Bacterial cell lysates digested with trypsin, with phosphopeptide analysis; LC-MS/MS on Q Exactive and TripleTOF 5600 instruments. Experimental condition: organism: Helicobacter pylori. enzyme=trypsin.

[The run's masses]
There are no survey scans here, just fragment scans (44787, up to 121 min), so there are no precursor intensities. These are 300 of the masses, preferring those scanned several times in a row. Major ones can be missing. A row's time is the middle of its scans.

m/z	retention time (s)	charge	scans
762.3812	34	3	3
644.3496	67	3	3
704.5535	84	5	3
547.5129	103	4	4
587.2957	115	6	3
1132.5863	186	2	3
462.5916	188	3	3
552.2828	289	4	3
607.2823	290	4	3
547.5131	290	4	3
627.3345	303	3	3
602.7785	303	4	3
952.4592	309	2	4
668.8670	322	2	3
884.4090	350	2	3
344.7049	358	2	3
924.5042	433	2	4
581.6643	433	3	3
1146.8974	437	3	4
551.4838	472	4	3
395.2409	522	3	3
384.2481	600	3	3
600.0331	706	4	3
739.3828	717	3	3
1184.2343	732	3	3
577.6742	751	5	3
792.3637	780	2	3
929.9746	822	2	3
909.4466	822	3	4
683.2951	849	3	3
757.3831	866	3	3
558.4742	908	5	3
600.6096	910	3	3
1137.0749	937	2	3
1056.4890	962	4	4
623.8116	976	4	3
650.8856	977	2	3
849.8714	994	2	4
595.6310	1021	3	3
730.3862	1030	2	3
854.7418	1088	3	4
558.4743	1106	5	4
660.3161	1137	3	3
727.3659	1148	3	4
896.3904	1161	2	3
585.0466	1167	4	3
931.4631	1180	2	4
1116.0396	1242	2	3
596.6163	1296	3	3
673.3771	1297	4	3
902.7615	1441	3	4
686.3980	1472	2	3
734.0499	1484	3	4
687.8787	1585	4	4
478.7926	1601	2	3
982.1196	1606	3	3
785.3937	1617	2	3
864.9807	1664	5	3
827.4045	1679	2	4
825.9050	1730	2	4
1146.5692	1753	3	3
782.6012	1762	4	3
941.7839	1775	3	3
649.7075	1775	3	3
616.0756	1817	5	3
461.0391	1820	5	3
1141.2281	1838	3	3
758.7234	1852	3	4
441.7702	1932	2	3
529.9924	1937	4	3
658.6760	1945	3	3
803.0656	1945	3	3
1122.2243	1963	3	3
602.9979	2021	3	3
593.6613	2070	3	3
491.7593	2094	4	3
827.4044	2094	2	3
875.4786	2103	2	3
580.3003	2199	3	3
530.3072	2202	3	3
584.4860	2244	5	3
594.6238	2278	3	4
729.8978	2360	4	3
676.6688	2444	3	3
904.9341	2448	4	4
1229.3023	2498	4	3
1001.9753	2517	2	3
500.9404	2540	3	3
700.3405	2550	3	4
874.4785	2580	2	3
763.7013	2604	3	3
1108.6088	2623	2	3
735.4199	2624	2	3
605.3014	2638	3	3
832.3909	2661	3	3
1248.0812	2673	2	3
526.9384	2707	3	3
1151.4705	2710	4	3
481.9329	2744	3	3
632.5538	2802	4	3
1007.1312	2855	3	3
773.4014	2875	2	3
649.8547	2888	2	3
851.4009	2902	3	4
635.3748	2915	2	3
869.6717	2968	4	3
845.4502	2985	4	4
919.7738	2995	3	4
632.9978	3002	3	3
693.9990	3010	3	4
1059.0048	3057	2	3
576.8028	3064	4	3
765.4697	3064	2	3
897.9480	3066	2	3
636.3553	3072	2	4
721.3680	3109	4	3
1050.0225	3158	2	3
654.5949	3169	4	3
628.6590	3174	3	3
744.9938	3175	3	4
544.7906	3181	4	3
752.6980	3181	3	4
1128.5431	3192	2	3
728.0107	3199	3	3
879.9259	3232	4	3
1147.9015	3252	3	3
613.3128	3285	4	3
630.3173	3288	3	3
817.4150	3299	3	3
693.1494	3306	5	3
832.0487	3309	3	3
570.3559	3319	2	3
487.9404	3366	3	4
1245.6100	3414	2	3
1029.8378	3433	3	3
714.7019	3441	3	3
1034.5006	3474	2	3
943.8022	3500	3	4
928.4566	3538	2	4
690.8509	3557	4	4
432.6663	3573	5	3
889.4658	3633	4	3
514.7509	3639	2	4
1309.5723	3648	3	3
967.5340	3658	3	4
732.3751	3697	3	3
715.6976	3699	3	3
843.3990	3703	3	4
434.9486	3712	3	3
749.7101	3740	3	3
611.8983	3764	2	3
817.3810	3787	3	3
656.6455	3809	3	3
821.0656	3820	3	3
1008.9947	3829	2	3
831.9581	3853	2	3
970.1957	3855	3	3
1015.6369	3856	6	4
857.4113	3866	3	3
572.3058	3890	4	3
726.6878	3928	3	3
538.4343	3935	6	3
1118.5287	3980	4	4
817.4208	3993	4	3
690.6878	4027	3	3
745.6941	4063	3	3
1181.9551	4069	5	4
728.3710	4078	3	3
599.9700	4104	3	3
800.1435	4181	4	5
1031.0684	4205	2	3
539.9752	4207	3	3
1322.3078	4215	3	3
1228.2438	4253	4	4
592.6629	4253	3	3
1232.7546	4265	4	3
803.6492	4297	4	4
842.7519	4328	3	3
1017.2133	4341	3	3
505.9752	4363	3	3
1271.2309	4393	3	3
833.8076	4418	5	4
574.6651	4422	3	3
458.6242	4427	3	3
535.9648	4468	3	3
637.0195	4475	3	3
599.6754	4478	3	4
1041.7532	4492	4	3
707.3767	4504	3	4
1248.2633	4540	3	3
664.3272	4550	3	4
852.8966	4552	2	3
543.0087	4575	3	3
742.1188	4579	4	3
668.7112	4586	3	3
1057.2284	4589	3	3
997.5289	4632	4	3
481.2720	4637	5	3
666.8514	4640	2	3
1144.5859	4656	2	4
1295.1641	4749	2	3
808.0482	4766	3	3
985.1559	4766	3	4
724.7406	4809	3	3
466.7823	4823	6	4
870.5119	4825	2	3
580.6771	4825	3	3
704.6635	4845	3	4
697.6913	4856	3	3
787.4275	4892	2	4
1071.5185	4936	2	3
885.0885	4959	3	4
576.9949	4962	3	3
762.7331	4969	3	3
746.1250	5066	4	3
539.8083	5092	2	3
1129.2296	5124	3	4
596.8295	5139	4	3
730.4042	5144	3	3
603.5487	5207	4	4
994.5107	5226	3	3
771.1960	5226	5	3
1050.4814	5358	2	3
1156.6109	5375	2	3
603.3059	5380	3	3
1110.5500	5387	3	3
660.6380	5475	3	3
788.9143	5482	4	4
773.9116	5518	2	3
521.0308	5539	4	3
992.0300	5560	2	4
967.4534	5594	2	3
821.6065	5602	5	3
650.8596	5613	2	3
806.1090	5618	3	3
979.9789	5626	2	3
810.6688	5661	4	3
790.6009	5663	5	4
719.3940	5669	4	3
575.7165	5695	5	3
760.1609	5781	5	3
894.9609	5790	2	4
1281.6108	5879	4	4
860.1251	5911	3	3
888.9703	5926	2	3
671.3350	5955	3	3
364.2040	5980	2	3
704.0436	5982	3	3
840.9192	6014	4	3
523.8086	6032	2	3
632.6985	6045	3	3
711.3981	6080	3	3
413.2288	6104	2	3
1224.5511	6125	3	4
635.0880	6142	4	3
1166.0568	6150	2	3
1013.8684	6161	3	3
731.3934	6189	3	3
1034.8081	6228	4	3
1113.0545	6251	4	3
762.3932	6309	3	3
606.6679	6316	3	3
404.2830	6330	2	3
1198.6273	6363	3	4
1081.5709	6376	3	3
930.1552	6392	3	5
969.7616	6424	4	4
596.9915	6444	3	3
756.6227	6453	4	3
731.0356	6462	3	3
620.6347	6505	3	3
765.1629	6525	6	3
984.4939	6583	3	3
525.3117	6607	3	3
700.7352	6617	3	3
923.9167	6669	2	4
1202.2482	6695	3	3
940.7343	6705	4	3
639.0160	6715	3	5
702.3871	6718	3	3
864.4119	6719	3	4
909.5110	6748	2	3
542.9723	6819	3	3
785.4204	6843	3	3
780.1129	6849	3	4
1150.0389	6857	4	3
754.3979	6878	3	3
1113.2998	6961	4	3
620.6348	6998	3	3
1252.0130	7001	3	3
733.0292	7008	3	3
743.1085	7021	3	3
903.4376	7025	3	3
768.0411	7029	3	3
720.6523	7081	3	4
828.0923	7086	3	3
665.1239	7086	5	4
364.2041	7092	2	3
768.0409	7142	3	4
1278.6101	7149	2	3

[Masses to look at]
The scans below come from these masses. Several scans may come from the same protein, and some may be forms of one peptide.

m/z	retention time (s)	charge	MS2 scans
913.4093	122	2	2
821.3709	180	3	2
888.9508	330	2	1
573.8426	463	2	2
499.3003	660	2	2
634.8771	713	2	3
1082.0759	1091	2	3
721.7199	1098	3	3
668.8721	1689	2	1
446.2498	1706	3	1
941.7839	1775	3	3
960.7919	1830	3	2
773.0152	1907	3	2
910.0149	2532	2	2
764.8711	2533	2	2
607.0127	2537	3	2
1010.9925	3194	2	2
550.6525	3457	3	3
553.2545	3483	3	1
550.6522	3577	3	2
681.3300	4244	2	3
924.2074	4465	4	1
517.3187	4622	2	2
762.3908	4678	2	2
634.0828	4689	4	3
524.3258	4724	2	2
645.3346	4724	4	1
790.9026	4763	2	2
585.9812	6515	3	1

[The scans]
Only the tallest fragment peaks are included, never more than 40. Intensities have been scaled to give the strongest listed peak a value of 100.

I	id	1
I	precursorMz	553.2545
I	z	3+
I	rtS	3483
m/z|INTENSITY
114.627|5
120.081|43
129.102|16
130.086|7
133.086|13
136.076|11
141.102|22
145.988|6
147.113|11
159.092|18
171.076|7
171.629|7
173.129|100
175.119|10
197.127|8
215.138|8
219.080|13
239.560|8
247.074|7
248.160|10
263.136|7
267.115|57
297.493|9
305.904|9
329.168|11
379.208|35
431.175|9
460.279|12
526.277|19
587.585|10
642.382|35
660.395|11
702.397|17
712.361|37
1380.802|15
Peak labels: no ion series assigned
Best candidate: unidentified

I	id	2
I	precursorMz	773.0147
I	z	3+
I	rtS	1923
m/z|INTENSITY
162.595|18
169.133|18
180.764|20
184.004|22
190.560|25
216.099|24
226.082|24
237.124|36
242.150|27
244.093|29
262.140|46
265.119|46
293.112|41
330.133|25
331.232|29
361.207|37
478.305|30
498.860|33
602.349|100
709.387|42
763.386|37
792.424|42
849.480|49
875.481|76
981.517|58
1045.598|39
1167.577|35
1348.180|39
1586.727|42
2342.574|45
Peak labels: y2 at 262.140, y3 at 361.207, y6 at 602.349, y8 at 875.481, y10 at 1167.577, b2 at 244.093, y14-NH3 at 1586.727, b2-H2O at 226.082, a2 at 216.099, internal AGL at 242.150
Best candidate: DQDQNIDGYTYELC(+57.02)AGLVDK
Conf.: 90%
Competing matches: none found

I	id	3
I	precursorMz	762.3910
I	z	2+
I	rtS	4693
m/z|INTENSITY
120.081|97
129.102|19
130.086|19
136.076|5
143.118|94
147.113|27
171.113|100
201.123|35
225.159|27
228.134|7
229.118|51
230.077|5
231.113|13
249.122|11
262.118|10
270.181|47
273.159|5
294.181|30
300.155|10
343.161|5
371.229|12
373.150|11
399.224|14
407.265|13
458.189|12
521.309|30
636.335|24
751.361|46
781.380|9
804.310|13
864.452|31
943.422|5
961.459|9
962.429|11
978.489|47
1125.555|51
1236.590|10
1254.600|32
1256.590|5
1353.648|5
Peak labels: y1 at 147.113, y2 at 294.181, y3 at 407.265, y4 at 521.309, y5 at 636.335, y6 at 751.361, y7 at 864.452, y8 at 978.489, y9 at 1125.555, y10 at 1254.600, b2 at 171.113, b3 at 270.181, b4 at 399.224, y1-H2O at 129.102, y1-NH3 at 130.086, y8-NH3 at 961.459, y10-H2O at 1236.590, a2 at 143.118, a4 at 371.229, internal VE-CO at 201.123, internal NL at 228.134, internal VE at 229.118, internal DN at 230.077, internal FN at 262.118, internal NLD at 343.161, internal NLDD at 458.189, immonium F at 120.081
Best candidate: GLVEFNLDDNLFK
Conf.: 99%
Competing matches: none found

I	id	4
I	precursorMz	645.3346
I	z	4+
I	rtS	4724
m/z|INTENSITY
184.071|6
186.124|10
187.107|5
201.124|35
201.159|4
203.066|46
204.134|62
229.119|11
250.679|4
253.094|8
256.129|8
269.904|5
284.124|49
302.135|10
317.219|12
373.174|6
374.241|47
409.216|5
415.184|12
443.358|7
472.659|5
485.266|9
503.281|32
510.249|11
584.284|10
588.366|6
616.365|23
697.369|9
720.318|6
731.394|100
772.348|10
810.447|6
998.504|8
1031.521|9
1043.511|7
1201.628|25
Peak labels: y2 at 204.134, y3 at 317.219, y4 at 374.241, y5 at 503.281, y6 at 616.365, y7 at 731.394, y12 at 1201.628, b2 at 203.066, b3 at 302.135, b4 at 373.174, b9 at 998.504, y2-H2O at 186.124, y2-NH3 at 187.107, y5-H2O at 485.266, b3-H2O at 284.124, internal LD-CO at 201.124, internal LD at 229.119, internal DH at 253.094, internal DIEG at 415.184
Best candidate: DSVALDHFLIEHGINSVDIEGIGK
Conf.: 99%
Competing matches: none found

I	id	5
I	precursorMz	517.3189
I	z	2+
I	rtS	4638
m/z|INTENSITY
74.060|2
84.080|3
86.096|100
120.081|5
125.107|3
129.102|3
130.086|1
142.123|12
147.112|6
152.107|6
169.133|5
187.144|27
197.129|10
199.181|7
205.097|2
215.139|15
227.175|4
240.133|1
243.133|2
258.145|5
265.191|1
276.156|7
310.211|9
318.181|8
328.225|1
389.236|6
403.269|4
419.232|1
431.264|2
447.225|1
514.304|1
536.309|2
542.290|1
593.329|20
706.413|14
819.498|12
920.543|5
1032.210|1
Peak labels: y1 at 147.112, y2 at 276.156, y3 at 389.236, y4 at 536.309, y5 at 593.329, y6 at 706.413, y7 at 819.498, y8 at 920.543, b2 at 215.139, b3 at 328.225, y1-H2O at 129.102, y1-NH3 at 130.086, y2-H2O at 258.145, b2-H2O at 197.129, b3-H2O at 310.211, a2 at 187.144, internal LL-CO at 199.181, internal GF at 205.097, internal LL at 227.175, internal LE at 243.133, internal LGF at 318.181, internal LLGF at 431.264, internal GFLE at 447.225, immonium T at 74.060, immonium K-NH3 at 84.080, immonium L/I at 86.096, immonium F at 120.081
Best candidate: LTLLGFLEK
Conf.: 60%
Competing matches: ITLLGFLEK 40%

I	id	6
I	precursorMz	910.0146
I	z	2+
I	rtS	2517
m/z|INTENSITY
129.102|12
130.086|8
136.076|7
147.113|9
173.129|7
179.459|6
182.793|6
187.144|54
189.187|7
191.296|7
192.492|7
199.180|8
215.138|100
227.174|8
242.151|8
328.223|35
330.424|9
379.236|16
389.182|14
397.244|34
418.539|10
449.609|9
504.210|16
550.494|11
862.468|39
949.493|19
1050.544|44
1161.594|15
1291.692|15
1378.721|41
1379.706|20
Peak labels: y1 at 147.113, y7 at 862.468, y8 at 949.493, y9 at 1050.544, y11 at 1291.692, y12 at 1378.721, b2 at 215.138, b3 at 328.223, y1-H2O at 129.102, y1-NH3 at 130.086, a2 at 187.144, internal LL-CO at 199.180, internal LL at 227.174, internal LQ at 242.151, internal PYQ at 389.182, internal PYQD at 504.210, immonium Y at 136.076, y12 iso1 at 1379.706
Best candidate: TLLLSLQTSPYQDIVK
Conf.: 99%
Competing matches: none found

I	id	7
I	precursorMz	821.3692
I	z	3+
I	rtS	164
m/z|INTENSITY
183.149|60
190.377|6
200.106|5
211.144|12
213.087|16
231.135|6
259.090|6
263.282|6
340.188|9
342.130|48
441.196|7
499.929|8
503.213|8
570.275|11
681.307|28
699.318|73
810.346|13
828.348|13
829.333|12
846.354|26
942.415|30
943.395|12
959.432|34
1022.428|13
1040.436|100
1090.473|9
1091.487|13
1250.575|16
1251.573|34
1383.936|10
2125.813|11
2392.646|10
Peak labels: no ion series assigned
Best candidate: no confident match

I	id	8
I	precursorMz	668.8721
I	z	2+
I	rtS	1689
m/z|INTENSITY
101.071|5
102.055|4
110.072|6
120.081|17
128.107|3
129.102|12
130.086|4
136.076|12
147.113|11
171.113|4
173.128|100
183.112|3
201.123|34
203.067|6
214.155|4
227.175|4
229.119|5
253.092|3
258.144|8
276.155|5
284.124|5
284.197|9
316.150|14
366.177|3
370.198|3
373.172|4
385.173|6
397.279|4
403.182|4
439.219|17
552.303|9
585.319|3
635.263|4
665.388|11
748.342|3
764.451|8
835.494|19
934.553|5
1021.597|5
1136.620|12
Peak labels: y1 at 147.113, y2 at 276.155, y3 at 439.219, y4 at 552.303, y5 at 665.388, y6 at 764.451, y7 at 835.494, y8 at 934.553, y9 at 1021.597, y10 at 1136.620, b2 at 201.123, b3 at 316.150, b4 at 403.182, y1-H2O at 129.102, y1-NH3 at 130.086, y2-H2O at 258.144, b2-H2O at 183.112, b4-H2O at 385.173, a2 at 173.128, internal VA at 171.113, internal DS at 203.067, internal LL at 227.175, internal LD at 229.119, internal AVL at 284.197, internal DSVA at 373.172, internal AVLL at 397.279, immonium E at 102.055, immonium Y at 136.076
Best candidate: SLDSVAVLLYEK
Conf.: 99%
Competing matches: none found

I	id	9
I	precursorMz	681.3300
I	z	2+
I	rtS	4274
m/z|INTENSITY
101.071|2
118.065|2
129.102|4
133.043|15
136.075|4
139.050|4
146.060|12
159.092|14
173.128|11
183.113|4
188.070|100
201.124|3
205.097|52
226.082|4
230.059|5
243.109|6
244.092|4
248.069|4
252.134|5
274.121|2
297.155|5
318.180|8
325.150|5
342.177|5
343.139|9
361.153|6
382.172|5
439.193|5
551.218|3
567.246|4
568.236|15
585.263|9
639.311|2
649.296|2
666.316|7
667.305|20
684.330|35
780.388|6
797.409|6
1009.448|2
Peak labels: y1 at 205.097, y2 at 318.180, b2 at 243.109, b3 at 342.177, b6 at 585.263, b7 at 684.330, b8 at 797.409, b2-NH3 at 226.082, b3-NH3 at 325.150, b4-NH3 at 382.172, b5-NH3 at 439.193, b6-H2O at 567.246, b6-NH3 at 568.236, b7-H2O at 666.316, b7-NH3 at 667.305, b8-NH3 at 780.388, a1 at 101.071, internal SI-CO at 173.128, internal SI-H2O at 183.113, internal SI at 201.124, internal C(+57.02)S-H2O at 230.059, internal GGE at 244.092, internal C(+57.02)S at 248.069, internal LC(+57.02) at 274.121, internal LC(+57.02)S-H2O at 343.139, internal LC(+57.02)S at 361.153, immonium C(cam) at 133.043, immonium W at 159.092
Best candidate: QNVGGEVLC(+57.02)SIW
Conf.: 99%
Competing matches: none found

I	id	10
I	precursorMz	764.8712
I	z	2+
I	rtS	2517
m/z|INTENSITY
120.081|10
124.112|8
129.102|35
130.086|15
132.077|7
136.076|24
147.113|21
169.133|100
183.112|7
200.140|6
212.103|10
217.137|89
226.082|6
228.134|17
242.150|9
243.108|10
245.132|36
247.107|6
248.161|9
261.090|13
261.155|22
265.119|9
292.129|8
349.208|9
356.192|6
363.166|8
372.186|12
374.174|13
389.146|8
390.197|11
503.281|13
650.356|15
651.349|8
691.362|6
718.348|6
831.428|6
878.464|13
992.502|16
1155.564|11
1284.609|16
Peak labels: y1 at 147.113, y2 at 261.155, y3 at 390.197, y4 at 503.281, y5 at 650.356, y7 at 878.464, y8 at 992.502, y9 at 1155.564, y10 at 1284.609, b2 at 245.132, b3 at 374.174, y1-H2O at 129.102, y1-NH3 at 130.086, y3-H2O at 372.186, a2 at 217.137, internal NL-CO at 200.140, internal NL at 228.134, internal ME at 261.090, immonium F at 120.081, immonium Y at 136.076, y5 iso1 at 651.349
Best candidate: LMEYNLDFLENK
Conf.: 99%
Competing matches: none found

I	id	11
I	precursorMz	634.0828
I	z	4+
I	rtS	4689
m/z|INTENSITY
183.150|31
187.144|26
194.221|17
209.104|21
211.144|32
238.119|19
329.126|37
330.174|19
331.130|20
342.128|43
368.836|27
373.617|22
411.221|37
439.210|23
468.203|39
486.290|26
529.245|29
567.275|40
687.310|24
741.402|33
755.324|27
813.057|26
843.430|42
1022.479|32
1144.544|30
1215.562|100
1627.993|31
Peak labels: y3 at 411.221, y6 at 755.324, y10 at 1144.544, y11 at 1215.562, b2 at 211.144, b7 at 741.402, a2 at 183.150, internal PAC(+57.02) at 329.126, internal NDT at 331.130, internal PAC(+57.02)TV at 529.245
Best candidate: IPAC(+57.02)TVVLTILHAGGKFDNDTYK
Conf.: 90%
Competing matches: none found

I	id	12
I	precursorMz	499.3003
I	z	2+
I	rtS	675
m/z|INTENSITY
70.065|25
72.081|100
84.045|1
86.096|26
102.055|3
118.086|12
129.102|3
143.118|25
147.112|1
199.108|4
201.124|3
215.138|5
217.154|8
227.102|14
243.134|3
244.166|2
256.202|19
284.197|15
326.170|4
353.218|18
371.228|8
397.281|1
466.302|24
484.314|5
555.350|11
Peak labels: y1 at 118.086, y2 at 217.154, b2 at 284.197, b3 at 371.228, b4 at 484.314, b5 at 555.350, b3-H2O at 353.218, b4-H2O at 466.302, a1 at 143.118, a2 at 256.202, internal PE-CO at 199.108, internal IS at 201.124, internal PE at 227.102, internal PEV at 326.170, immonium P at 70.065, immonium V at 72.081, immonium E-H2O at 84.045, immonium L/I at 86.096, immonium E at 102.055
Best candidate: (+57.02)-IISLAPEVV
Conf.: 70%
Competing matches: something else 30%

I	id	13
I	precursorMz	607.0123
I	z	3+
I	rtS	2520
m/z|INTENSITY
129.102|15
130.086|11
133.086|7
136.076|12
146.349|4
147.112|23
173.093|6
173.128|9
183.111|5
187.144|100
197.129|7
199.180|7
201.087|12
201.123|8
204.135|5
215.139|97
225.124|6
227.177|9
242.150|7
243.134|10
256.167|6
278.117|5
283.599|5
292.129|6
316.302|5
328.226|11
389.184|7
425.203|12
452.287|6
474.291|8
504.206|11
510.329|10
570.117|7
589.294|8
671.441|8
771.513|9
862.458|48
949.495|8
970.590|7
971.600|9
The same neutral mass as scan 6, at another charge and at about the same time. Shared peaks include that scan's b2, b3, y1, y7 and y8.
Peak labels: y1 at 147.112, y4 at 474.291, y7 at 862.458, y8 at 949.495, b2 at 215.139, b3 at 328.226, y1-H2O at 129.102, y1-NH3 at 130.086, b2-H2O at 197.129, b5-H2O at 510.329, a2 at 187.144, internal LS-CO at 173.128, internal LS-H2O at 183.111, internal LL-CO at 199.180, internal LS at 201.123, internal LL at 227.177, internal LQ at 242.150, internal YQ at 292.129, internal PYQ at 389.184, internal PYQD at 504.206, immonium Y at 136.076
Best candidate: TLLLSLQTSPYQDIVK
Conf.: 90%
Competing matches: none found

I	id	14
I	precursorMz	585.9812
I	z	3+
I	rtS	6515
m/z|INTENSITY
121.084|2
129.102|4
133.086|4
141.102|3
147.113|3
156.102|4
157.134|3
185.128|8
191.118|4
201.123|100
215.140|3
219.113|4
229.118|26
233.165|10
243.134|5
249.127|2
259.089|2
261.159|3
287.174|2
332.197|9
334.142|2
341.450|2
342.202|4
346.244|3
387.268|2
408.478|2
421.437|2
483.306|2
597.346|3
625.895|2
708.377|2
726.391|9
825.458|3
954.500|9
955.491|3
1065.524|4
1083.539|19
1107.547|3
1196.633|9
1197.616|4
Peak labels: y1 at 147.113, y3 at 346.244, y4 at 483.306, y5 at 597.346, y6 at 726.391, y7 at 825.458, y8 at 954.500, y9 at 1083.539, y10 at 1196.633, b2 at 229.118, b3 at 342.202, y1-H2O at 129.102, y6-H2O at 708.377, y9-H2O at 1065.524, a2 at 201.123, internal LA-CO at 157.134, internal LA at 185.128, internal AF-CO at 191.118, internal LE-CO at 215.140, internal AF at 219.113, internal FL-CO at 233.165, internal LE at 243.134, internal EE at 259.089, internal FL at 261.159, internal LAF at 332.197, y8 iso1 at 955.491
Best candidate: DILAFLEEVENHAKK
Conf.: 99%
Competing matches: none found

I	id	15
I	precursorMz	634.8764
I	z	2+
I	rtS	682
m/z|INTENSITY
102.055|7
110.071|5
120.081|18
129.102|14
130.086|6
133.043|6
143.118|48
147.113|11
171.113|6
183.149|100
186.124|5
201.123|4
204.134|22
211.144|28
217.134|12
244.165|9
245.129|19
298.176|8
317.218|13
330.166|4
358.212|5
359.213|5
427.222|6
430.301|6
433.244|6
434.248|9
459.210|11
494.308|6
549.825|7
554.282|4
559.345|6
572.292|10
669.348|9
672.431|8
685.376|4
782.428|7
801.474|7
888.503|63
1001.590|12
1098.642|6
Peak labels: y1 at 147.113, y2 at 204.134, y3 at 317.218, y4 at 430.301, y5 at 559.345, y6 at 672.431, y7 at 801.474, y8 at 888.503, y9 at 1001.590, y10 at 1098.642, y10++ at 549.825, b2 at 171.113, y1-H2O at 129.102, y1-NH3 at 130.086, y2-H2O at 186.124, a2 at 143.118, internal IP-CO at 183.149, internal IS at 201.123, internal IP at 211.144, internal PIS at 298.176, internal ISE at 330.166, internal PISE at 427.222, internal SELE at 459.210, internal PISELE at 669.348, immonium E at 102.055
Best candidate: GIPISELEIIGK
Conf.: 99%
Competing matches: none found

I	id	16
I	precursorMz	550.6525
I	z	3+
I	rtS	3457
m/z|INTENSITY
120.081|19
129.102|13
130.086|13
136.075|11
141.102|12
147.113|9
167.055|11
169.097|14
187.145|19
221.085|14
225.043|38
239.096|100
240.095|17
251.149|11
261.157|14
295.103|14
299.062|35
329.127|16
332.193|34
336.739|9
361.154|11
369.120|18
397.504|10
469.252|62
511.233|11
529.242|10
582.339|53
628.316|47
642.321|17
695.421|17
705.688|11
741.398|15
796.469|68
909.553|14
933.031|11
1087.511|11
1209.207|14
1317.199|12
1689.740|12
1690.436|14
Peak labels: y1 at 147.113, y3 at 261.157, y4 at 332.193, y5 at 469.252, y6 at 582.339, y7 at 695.421, y8 at 796.469, y9 at 909.553, b7 at 741.398, y1-H2O at 129.102, y1-NH3 at 130.086, internal PAC(+57.02) at 329.127, internal C(+57.02)TV at 361.154, internal PAC(+57.02)TV at 529.242, internal PAC(+57.02)TVV at 628.316
Best candidate: IPAC(+57.02)TVVLTILHAGGK
Conf.: 99%
Competing matches: none found

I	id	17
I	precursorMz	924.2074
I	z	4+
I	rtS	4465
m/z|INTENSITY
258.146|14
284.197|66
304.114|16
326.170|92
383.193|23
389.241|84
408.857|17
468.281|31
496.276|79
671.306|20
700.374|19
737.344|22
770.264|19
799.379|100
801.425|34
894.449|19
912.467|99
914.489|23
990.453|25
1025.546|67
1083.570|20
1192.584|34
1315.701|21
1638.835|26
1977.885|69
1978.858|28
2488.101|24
Peak labels: no ion series assigned
Best candidate: no reliable match

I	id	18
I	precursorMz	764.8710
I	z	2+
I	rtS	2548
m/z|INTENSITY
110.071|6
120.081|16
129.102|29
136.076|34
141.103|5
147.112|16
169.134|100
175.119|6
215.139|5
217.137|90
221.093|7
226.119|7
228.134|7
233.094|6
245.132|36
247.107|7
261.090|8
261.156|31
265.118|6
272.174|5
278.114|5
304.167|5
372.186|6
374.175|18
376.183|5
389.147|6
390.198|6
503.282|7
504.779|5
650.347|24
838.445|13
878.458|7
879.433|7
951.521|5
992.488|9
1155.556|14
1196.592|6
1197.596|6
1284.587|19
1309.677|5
Same precursor as scan 10. Shared peaks include scan 10's y1, y2, y3, y4, y5, y7, y8 and y9.
Peak labels: y1 at 147.112, y2 at 261.156, y3 at 390.198, y4 at 503.282, y5 at 650.347, y7 at 878.458, y8 at 992.488, y9 at 1155.556, b2 at 245.132, b3 at 374.175, y1-H2O at 129.102, y3-H2O at 372.186, a2 at 217.137, internal NL at 228.134, internal ME-CO at 233.094, internal ME at 261.090, internal YN at 278.114, internal LDF at 376.183, immonium F at 120.081, immonium Y at 136.076
Best candidate: LMEYNLDFLENK
Conf.: 99%
Competing matches: none found

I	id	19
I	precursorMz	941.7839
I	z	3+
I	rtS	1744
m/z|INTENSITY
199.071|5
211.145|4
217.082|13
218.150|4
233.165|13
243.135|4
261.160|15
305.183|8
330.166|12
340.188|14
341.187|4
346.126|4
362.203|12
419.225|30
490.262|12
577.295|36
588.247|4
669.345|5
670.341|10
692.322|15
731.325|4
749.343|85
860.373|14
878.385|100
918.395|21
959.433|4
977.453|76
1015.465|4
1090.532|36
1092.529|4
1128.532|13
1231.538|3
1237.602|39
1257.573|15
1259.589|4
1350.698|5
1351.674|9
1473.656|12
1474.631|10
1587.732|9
Peak labels: y2 at 218.150, y3 at 305.183, y4 at 362.203, y5 at 419.225, y6 at 490.262, y7 at 577.295, y8 at 692.322, y9 at 749.343, y10 at 878.385, y11 at 977.453, y12 at 1090.532, y13 at 1237.602, y14 at 1350.698, b5 at 588.247, b8 at 918.395, b9 at 1015.465, b10 at 1128.532, b11 at 1257.573, b13 at 1473.656, y9-H2O at 731.325, y10-H2O at 860.373, y11-H2O at 959.433, internal ES-H2O at 199.071, internal PL at 211.145, internal ES at 217.082, internal IF-CO at 233.165, internal LE at 243.135, internal IF at 261.160, internal LES at 330.166, internal PLE at 340.188, internal KDP at 341.187, internal ESE at 346.126, internal PLESEI at 669.345
Best candidate: LADC(+57.02)QSKDPLESEIFLVEGDSAGGSAK
Conf.: 99%
Competing matches: none found

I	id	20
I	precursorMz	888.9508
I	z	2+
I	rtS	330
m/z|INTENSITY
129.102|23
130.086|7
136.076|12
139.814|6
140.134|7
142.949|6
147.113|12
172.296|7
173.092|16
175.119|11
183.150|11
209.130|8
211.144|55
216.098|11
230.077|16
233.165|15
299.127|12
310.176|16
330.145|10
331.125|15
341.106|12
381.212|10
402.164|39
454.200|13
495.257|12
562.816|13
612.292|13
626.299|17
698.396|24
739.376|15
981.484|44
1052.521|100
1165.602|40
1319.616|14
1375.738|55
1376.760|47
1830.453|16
Peak labels: y1 at 147.113, y2 at 310.176, y3 at 381.212, y4 at 495.257, y5 at 626.299, y6 at 739.376, y8 at 981.484, y9 at 1052.521, y10 at 1165.602, y12 at 1375.738, b2 at 173.092, b4 at 402.164, b6 at 612.292, y1-H2O at 129.102, y1-NH3 at 130.086, internal PL-CO at 183.150, internal PL at 211.144, internal TN at 216.098, internal ND at 230.077, internal TND at 331.125, immonium Y at 136.076, y12 iso1 at 1376.760
Best candidate: ATNDPLLANQLMNAYK
Conf.: 99%
Competing matches: none found

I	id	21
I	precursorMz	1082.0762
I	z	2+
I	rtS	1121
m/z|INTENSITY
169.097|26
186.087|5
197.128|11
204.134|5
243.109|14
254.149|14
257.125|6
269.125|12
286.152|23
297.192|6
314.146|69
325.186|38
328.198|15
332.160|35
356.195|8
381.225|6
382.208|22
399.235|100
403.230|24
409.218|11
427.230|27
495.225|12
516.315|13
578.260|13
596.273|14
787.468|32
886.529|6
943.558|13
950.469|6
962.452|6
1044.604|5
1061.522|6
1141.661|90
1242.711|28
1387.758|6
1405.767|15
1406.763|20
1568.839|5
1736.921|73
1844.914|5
Peak labels: y2 at 204.134, y4 at 403.230, y5 at 516.315, y8 at 787.468, y9 at 886.529, y10 at 943.558, y11 at 1044.604, y12 at 1141.661, y13 at 1242.711, y14 at 1405.767, y15 at 1568.839, y17 at 1736.921, b3 at 186.087, b4 at 257.125, b5 at 314.146, b6 at 427.230, y14-H2O at 1387.758, b6-H2O at 409.218, a5 at 286.152, a6 at 399.235, internal PA at 169.097, internal GGAG at 243.109, internal PAY at 332.160, internal PAYY at 495.225, internal PAYYT at 596.273, y14 iso1 at 1406.763
Best candidate: AGGAGIPAYYTPTGVGTLIAQGK
Conf.: 99%
Competing matches: none found

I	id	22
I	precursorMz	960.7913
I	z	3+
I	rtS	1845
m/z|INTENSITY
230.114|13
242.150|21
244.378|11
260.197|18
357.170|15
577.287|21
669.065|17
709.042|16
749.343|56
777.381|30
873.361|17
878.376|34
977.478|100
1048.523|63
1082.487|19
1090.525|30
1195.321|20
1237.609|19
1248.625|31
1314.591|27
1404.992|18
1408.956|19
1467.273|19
Peak labels: y7 at 577.287, y9 at 749.343, y10 at 878.376, y11 at 977.478, y12 at 1090.525, y13 at 1237.609, b2 at 242.150, b3 at 357.170, b11 at 1314.591
Best candidate: (+57.02)-LADC(+57.02)QSKDPLESEIFLVEGDSAGGSAK
Conf.: 35%
Competing matches: something else 65%

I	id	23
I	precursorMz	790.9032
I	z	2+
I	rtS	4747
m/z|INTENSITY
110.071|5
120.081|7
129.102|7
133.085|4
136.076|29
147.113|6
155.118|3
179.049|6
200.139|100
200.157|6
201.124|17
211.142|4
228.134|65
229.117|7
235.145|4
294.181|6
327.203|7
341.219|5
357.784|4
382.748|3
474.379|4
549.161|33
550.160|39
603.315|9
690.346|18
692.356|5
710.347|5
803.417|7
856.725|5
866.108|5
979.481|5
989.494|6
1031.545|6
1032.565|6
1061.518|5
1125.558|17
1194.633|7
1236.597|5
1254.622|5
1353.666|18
Compared with scan 3, this peptide measures about 57.02 Da heavier. The peaks in common include that scan's y1, y2 and y9. Shifted by that mass: that scan's b2 to 228.134, b3 to 327.203.
Peak labels: y1 at 147.113, y2 at 294.181, y9 at 1125.558, y11 at 1353.666, b2 at 228.134, b3 at 327.203, b5 at 603.315, y1-H2O at 129.102, y10-H2O at 1236.597, a2 at 200.139, internal VE-CO at 201.124, internal VE at 229.117, immonium F at 120.081
Best candidate: (+57.02)-GLVEFNLDDNLFK
Conf.: 70%
Competing matches: something else 30%

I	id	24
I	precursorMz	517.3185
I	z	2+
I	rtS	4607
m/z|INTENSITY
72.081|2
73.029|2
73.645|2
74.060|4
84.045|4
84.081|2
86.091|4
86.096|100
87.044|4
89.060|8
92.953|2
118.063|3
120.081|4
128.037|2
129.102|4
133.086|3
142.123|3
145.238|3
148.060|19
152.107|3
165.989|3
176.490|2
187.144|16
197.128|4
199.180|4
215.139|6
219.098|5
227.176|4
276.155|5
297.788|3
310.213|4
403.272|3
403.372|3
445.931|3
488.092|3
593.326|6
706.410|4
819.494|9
Peak labels: y2 at 276.155, y5 at 593.326, y6 at 706.410, y7 at 819.494, b2 at 215.139, y1-H2O at 129.102, b2-H2O at 197.128, b3-H2O at 310.213, a2 at 187.144, internal LL-CO at 199.180, internal LL at 227.176, immonium T at 74.060, immonium E-H2O at 84.045, immonium K-NH3 at 84.081, immonium L/I at 86.096, immonium F at 120.081
Best candidate: LTLLGFLEK
Conf.: 60%
Competing matches: ITLLGFLEK 40%

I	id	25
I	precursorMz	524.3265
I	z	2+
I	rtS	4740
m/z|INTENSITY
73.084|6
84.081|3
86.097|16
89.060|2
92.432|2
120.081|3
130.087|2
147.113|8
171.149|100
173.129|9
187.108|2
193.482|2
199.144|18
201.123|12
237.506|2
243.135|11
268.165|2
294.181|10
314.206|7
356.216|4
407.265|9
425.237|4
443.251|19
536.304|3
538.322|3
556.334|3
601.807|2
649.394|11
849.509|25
Peak labels: y1 at 147.113, y2 at 294.181, y3 at 407.265, y4 at 536.304, y5 at 649.394, y7 at 849.509, b2 at 199.144, y1-NH3 at 130.087, b3-H2O at 268.165, a2 at 171.149, internal SI-CO at 173.129, internal VS at 187.108, internal SI at 201.123, internal LE at 243.135, internal SIL at 314.206, internal ILE at 356.216, internal SILE at 443.251, immonium K-NH3 at 84.081, immonium L/I at 86.097, immonium F at 120.081
Best candidate: VVSILEIFK
Conf.: 99%
Competing matches: none found

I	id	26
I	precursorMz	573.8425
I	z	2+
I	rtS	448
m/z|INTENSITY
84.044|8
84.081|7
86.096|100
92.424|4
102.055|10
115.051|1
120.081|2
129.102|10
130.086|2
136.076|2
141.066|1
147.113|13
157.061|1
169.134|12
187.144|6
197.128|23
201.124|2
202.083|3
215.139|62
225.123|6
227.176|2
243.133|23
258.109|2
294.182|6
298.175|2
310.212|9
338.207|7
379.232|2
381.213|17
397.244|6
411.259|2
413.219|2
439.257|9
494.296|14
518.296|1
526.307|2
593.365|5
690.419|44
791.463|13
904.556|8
Peak labels: y1 at 147.113, y2 at 294.182, y3 at 381.213, y4 at 494.296, y5 at 593.365, y6 at 690.419, y7 at 791.463, y8 at 904.556, b2 at 243.133, y1-H2O at 129.102, y1-NH3 at 130.086, b2-H2O at 225.123, b3-H2O at 338.207, b4-H2O at 439.257, a1 at 102.055, a2 at 215.139, internal PV-CO at 169.134, internal PV at 197.128, internal IS at 201.124, internal LL at 227.176, internal TPV at 298.175, internal PVI at 310.212, internal PVIS at 397.244, internal LTPV at 411.259, immonium E-H2O at 84.044, immonium K-NH3 at 84.081, immonium L/I at 86.096, immonium F at 120.081
Best candidate: ELLTPVISFK
Conf.: 99%
Competing matches: none found

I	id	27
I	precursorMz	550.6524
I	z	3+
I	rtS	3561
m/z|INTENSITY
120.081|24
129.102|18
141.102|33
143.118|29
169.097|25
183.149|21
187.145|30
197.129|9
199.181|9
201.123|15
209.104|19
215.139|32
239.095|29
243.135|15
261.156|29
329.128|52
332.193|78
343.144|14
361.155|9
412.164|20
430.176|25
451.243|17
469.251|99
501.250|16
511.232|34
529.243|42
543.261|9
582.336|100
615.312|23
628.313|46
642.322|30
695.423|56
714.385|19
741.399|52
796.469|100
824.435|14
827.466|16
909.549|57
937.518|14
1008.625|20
Same precursor as scan 16, but 2 min later. Shared peaks include that scan's b7, y3, y4, y5, y6, y7, y8 and y9.
Peak labels: y3 at 261.156, y4 at 332.193, y5 at 469.251, y6 at 582.336, y7 at 695.423, y8 at 796.469, y9 at 909.549, y10 at 1008.625, b5 at 543.261, b6 at 642.322, b7 at 741.399, y1-H2O at 129.102, b9-H2O at 937.518, a2 at 183.149, internal PA-CO at 141.102, internal PA at 169.097, internal LT-CO at 187.145, internal LT-H2O at 197.129, internal TV at 201.123, internal HA at 209.104, internal LT at 215.139, internal PAC(+57.02) at 329.128, internal C(+57.02)TV-H2O at 343.144, internal C(+57.02)TV at 361.155, internal PAC(+57.02)T at 430.176, internal PAC(+57.02)TV at 529.243, internal PAC(+57.02)TVV at 628.313
Best candidate: IPAC(+57.02)TVVLTILHAGGK
Conf.: 99%
Competing matches: none found

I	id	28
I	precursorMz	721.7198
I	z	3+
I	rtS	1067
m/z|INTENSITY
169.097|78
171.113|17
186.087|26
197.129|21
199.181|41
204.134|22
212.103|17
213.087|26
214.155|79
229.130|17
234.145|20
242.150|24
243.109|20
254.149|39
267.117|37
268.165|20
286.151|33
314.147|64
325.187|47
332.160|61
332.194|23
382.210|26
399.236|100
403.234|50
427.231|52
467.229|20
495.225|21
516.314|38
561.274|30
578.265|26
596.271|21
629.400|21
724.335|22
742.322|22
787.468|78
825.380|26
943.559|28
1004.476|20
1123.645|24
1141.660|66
The same neutral mass as scan 21, at another charge. The peaks in common include that scan's b5, b6, y2, y4, y5, y8, y10 and y12.
Peak labels: y2 at 204.134, y3 at 332.194, y4 at 403.234, y5 at 516.314, y6 at 629.400, y8 at 787.468, y10 at 943.559, y12 at 1141.660, b3 at 186.087, b5 at 314.147, b6 at 427.231, y12-H2O at 1123.645, a5 at 286.151, a6 at 399.236, internal AGI at 242.150, internal GGAG at 243.109, internal GIP at 268.165, internal PAY at 332.160, internal PAYY at 495.225, internal PAYYT at 596.271
Best candidate: AGGAGIPAYYTPTGVGTLIAQGK
Conf.: 99%
Competing matches: none found

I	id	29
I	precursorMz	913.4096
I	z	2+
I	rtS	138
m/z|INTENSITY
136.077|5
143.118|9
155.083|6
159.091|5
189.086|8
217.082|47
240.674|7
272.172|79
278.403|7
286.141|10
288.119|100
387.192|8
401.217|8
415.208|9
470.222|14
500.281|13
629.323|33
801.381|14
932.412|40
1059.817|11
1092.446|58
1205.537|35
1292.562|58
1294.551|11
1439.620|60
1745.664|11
Peak labels: y2 at 272.172, y3 at 401.217, y4 at 500.281, y5 at 629.323, y7 at 801.381, y8 at 932.412, y9 at 1092.446, y10 at 1205.537, y11 at 1292.562, y12 at 1439.620, b2 at 217.082, b3 at 288.119, b4 at 387.192, a2 at 189.086, internal DAV at 286.141
Best candidate: TDAVFSLC(+57.02)MGDEVEPR
Conf.: 99%
Competing matches: none found

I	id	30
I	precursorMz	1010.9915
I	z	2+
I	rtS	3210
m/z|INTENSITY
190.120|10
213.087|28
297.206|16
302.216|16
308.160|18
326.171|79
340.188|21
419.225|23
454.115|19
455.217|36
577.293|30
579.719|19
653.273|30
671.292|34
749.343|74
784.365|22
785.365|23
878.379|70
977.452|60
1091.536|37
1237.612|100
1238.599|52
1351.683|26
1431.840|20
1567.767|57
Relative to scan 19, this peptide measures about 802.36 Da lighter. Shared peaks include that scan's y5, y7, y9, y10, y11 and y13. Moved by the same mass: that scan's b10 to 326.171 (b3 here), b11 to 455.217 (b4 here), b13 to 671.292 (b6 here).
Peak labels: y5 at 419.225, y7 at 577.293, y9 at 749.343, y10 at 878.379, y11 at 977.452, y13 at 1237.612, b2 at 213.087, b3 at 326.171, b4 at 455.217, b6 at 671.292, b7 at 784.365, b3-H2O at 308.160, b6-H2O at 653.273, internal PLE at 340.188, y13 iso1 at 1238.599
Best candidate: DPLESEIFLVEGDSAGGSAK
Conf.: 99%
Competing matches: none found

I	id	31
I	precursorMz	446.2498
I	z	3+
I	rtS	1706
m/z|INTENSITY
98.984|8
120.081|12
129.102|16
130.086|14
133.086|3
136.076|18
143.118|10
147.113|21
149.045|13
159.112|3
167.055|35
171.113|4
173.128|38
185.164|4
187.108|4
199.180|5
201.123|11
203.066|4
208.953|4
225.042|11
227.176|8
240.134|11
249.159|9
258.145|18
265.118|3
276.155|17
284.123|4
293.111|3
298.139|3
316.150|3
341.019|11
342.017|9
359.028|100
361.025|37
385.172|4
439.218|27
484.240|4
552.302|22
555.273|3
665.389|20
The same neutral mass as scan 8, at another charge and at about the same time. The peaks in common include scan 8's b2, b3, y1, y2, y3, y4 and y5.
Peak labels: y1 at 147.113, y2 at 276.155, y3 at 439.218, y4 at 552.302, y5 at 665.389, b2 at 201.123, b3 at 316.150, y1-H2O at 129.102, y1-NH3 at 130.086, y2-H2O at 258.145, b3-H2O at 298.139, b4-H2O at 385.172, b5-H2O at 484.240, b6-H2O at 555.273, a2 at 173.128, internal VA-CO at 143.118, internal SV-CO at 159.112, internal VA at 171.113, internal SV at 187.108, internal LL-CO at 199.180, internal DS at 203.066, internal LL at 227.176, internal YE-CO at 265.118, internal YE at 293.111, immonium Y at 136.076
Best candidate: SLDSVAVLLYEK
Conf.: 99%
Competing matches: none found

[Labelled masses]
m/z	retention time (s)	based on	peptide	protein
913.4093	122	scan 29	TDAVFSLC(+57.02)MGDEVEPR	gyrB
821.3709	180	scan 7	unknown	-
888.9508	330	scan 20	ATNDPLLANQLMNAYK	Metalloendopeptidase like protein (A0A377IRH3)
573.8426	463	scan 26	ELLTPVISFK	a variant or close relative of gyrB
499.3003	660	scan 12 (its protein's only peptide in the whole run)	(+57.02)-IISLAPEVV (uncertain)	rplN, if the peptide is right (rests on one peptide)
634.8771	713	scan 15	GIPISELEIIGK	a variant or close relative of gyrB
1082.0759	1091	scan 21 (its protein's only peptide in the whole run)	AGGAGIPAYYTPTGVGTLIAQGK	scoA (rests on one peptide)
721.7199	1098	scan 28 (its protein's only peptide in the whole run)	AGGAGIPAYYTPTGVGTLIAQGK	scoA (rests on one peptide)
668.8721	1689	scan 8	SLDSVAVLLYEK	Metalloendopeptidase like protein (A0A377IRH3)
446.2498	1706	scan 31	SLDSVAVLLYEK	Metalloendopeptidase like protein (A0A377IRH3)
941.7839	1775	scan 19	LADC(+57.02)QSKDPLESEIFLVEGDSAGGSAK	gyrB
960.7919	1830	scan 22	(+57.02)-LADC(+57.02)QSKDPLESEIFLVEGDSAGGSAK (only a guess)	gyrB, if the peptide is right
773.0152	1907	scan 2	DQDQNIDGYTYELC(+57.02)AGLVDK	Metalloendopeptidase like protein (A0A377IRH3)
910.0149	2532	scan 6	TLLLSLQTSPYQDIVK	Metalloendopeptidase like protein (A0A377IRH3)
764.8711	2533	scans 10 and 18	LMEYNLDFLENK	gyrB
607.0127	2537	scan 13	TLLLSLQTSPYQDIVK	Metalloendopeptidase like protein (A0A377IRH3)
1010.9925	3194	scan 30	DPLESEIFLVEGDSAGGSAK	gyrB
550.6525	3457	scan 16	IPAC(+57.02)TVVLTILHAGGK	gyrB
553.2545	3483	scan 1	unknown	-
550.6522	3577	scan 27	IPAC(+57.02)TVVLTILHAGGK	gyrB
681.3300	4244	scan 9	QNVGGEVLC(+57.02)SIW	rpsH
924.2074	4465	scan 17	unknown	-
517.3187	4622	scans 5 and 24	LTLLGFLEK (I or L uncertain)	Metalloendopeptidase like protein (A0A377IRH3)
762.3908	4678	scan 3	GLVEFNLDDNLFK	gyrB
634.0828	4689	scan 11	IPAC(+57.02)TVVLTILHAGGKFDNDTYK	gyrB
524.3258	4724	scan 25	VVSILEIFK	rpsH
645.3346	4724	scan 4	DSVALDHFLIEHGINSVDIEGIGK	gyrB
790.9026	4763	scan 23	(+57.02)-GLVEFNLDDNLFK (uncertain)	gyrB, if the peptide is right
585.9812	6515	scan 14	DILAFLEEVENHAKK	gyrB

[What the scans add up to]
- Scans 2, 5, 6, 8, 13, 20, 24 and 31: 5 peptides of Metalloendopeptidase like protein (NCTC13338_01021, A0A377IRH3). These scans cover residues 52-60, 135-166, 458-469 and 494-513 of its 619 residues.
- Scans 3, 4, 10, 11, 14, 15, 16, 18, 19, 26, 27, 29 and 30: 11 peptides of DNA gyrase subunit B (gyrB, P55992) or of its close relatives. Scans 22 and 23 may belong here too.
- Scans 9 and 25: 2 peptides of Small ribosomal subunit protein uS8 (rpsH, P66621). These scans cover residues 32-40 and 120-131 of its 131 residues.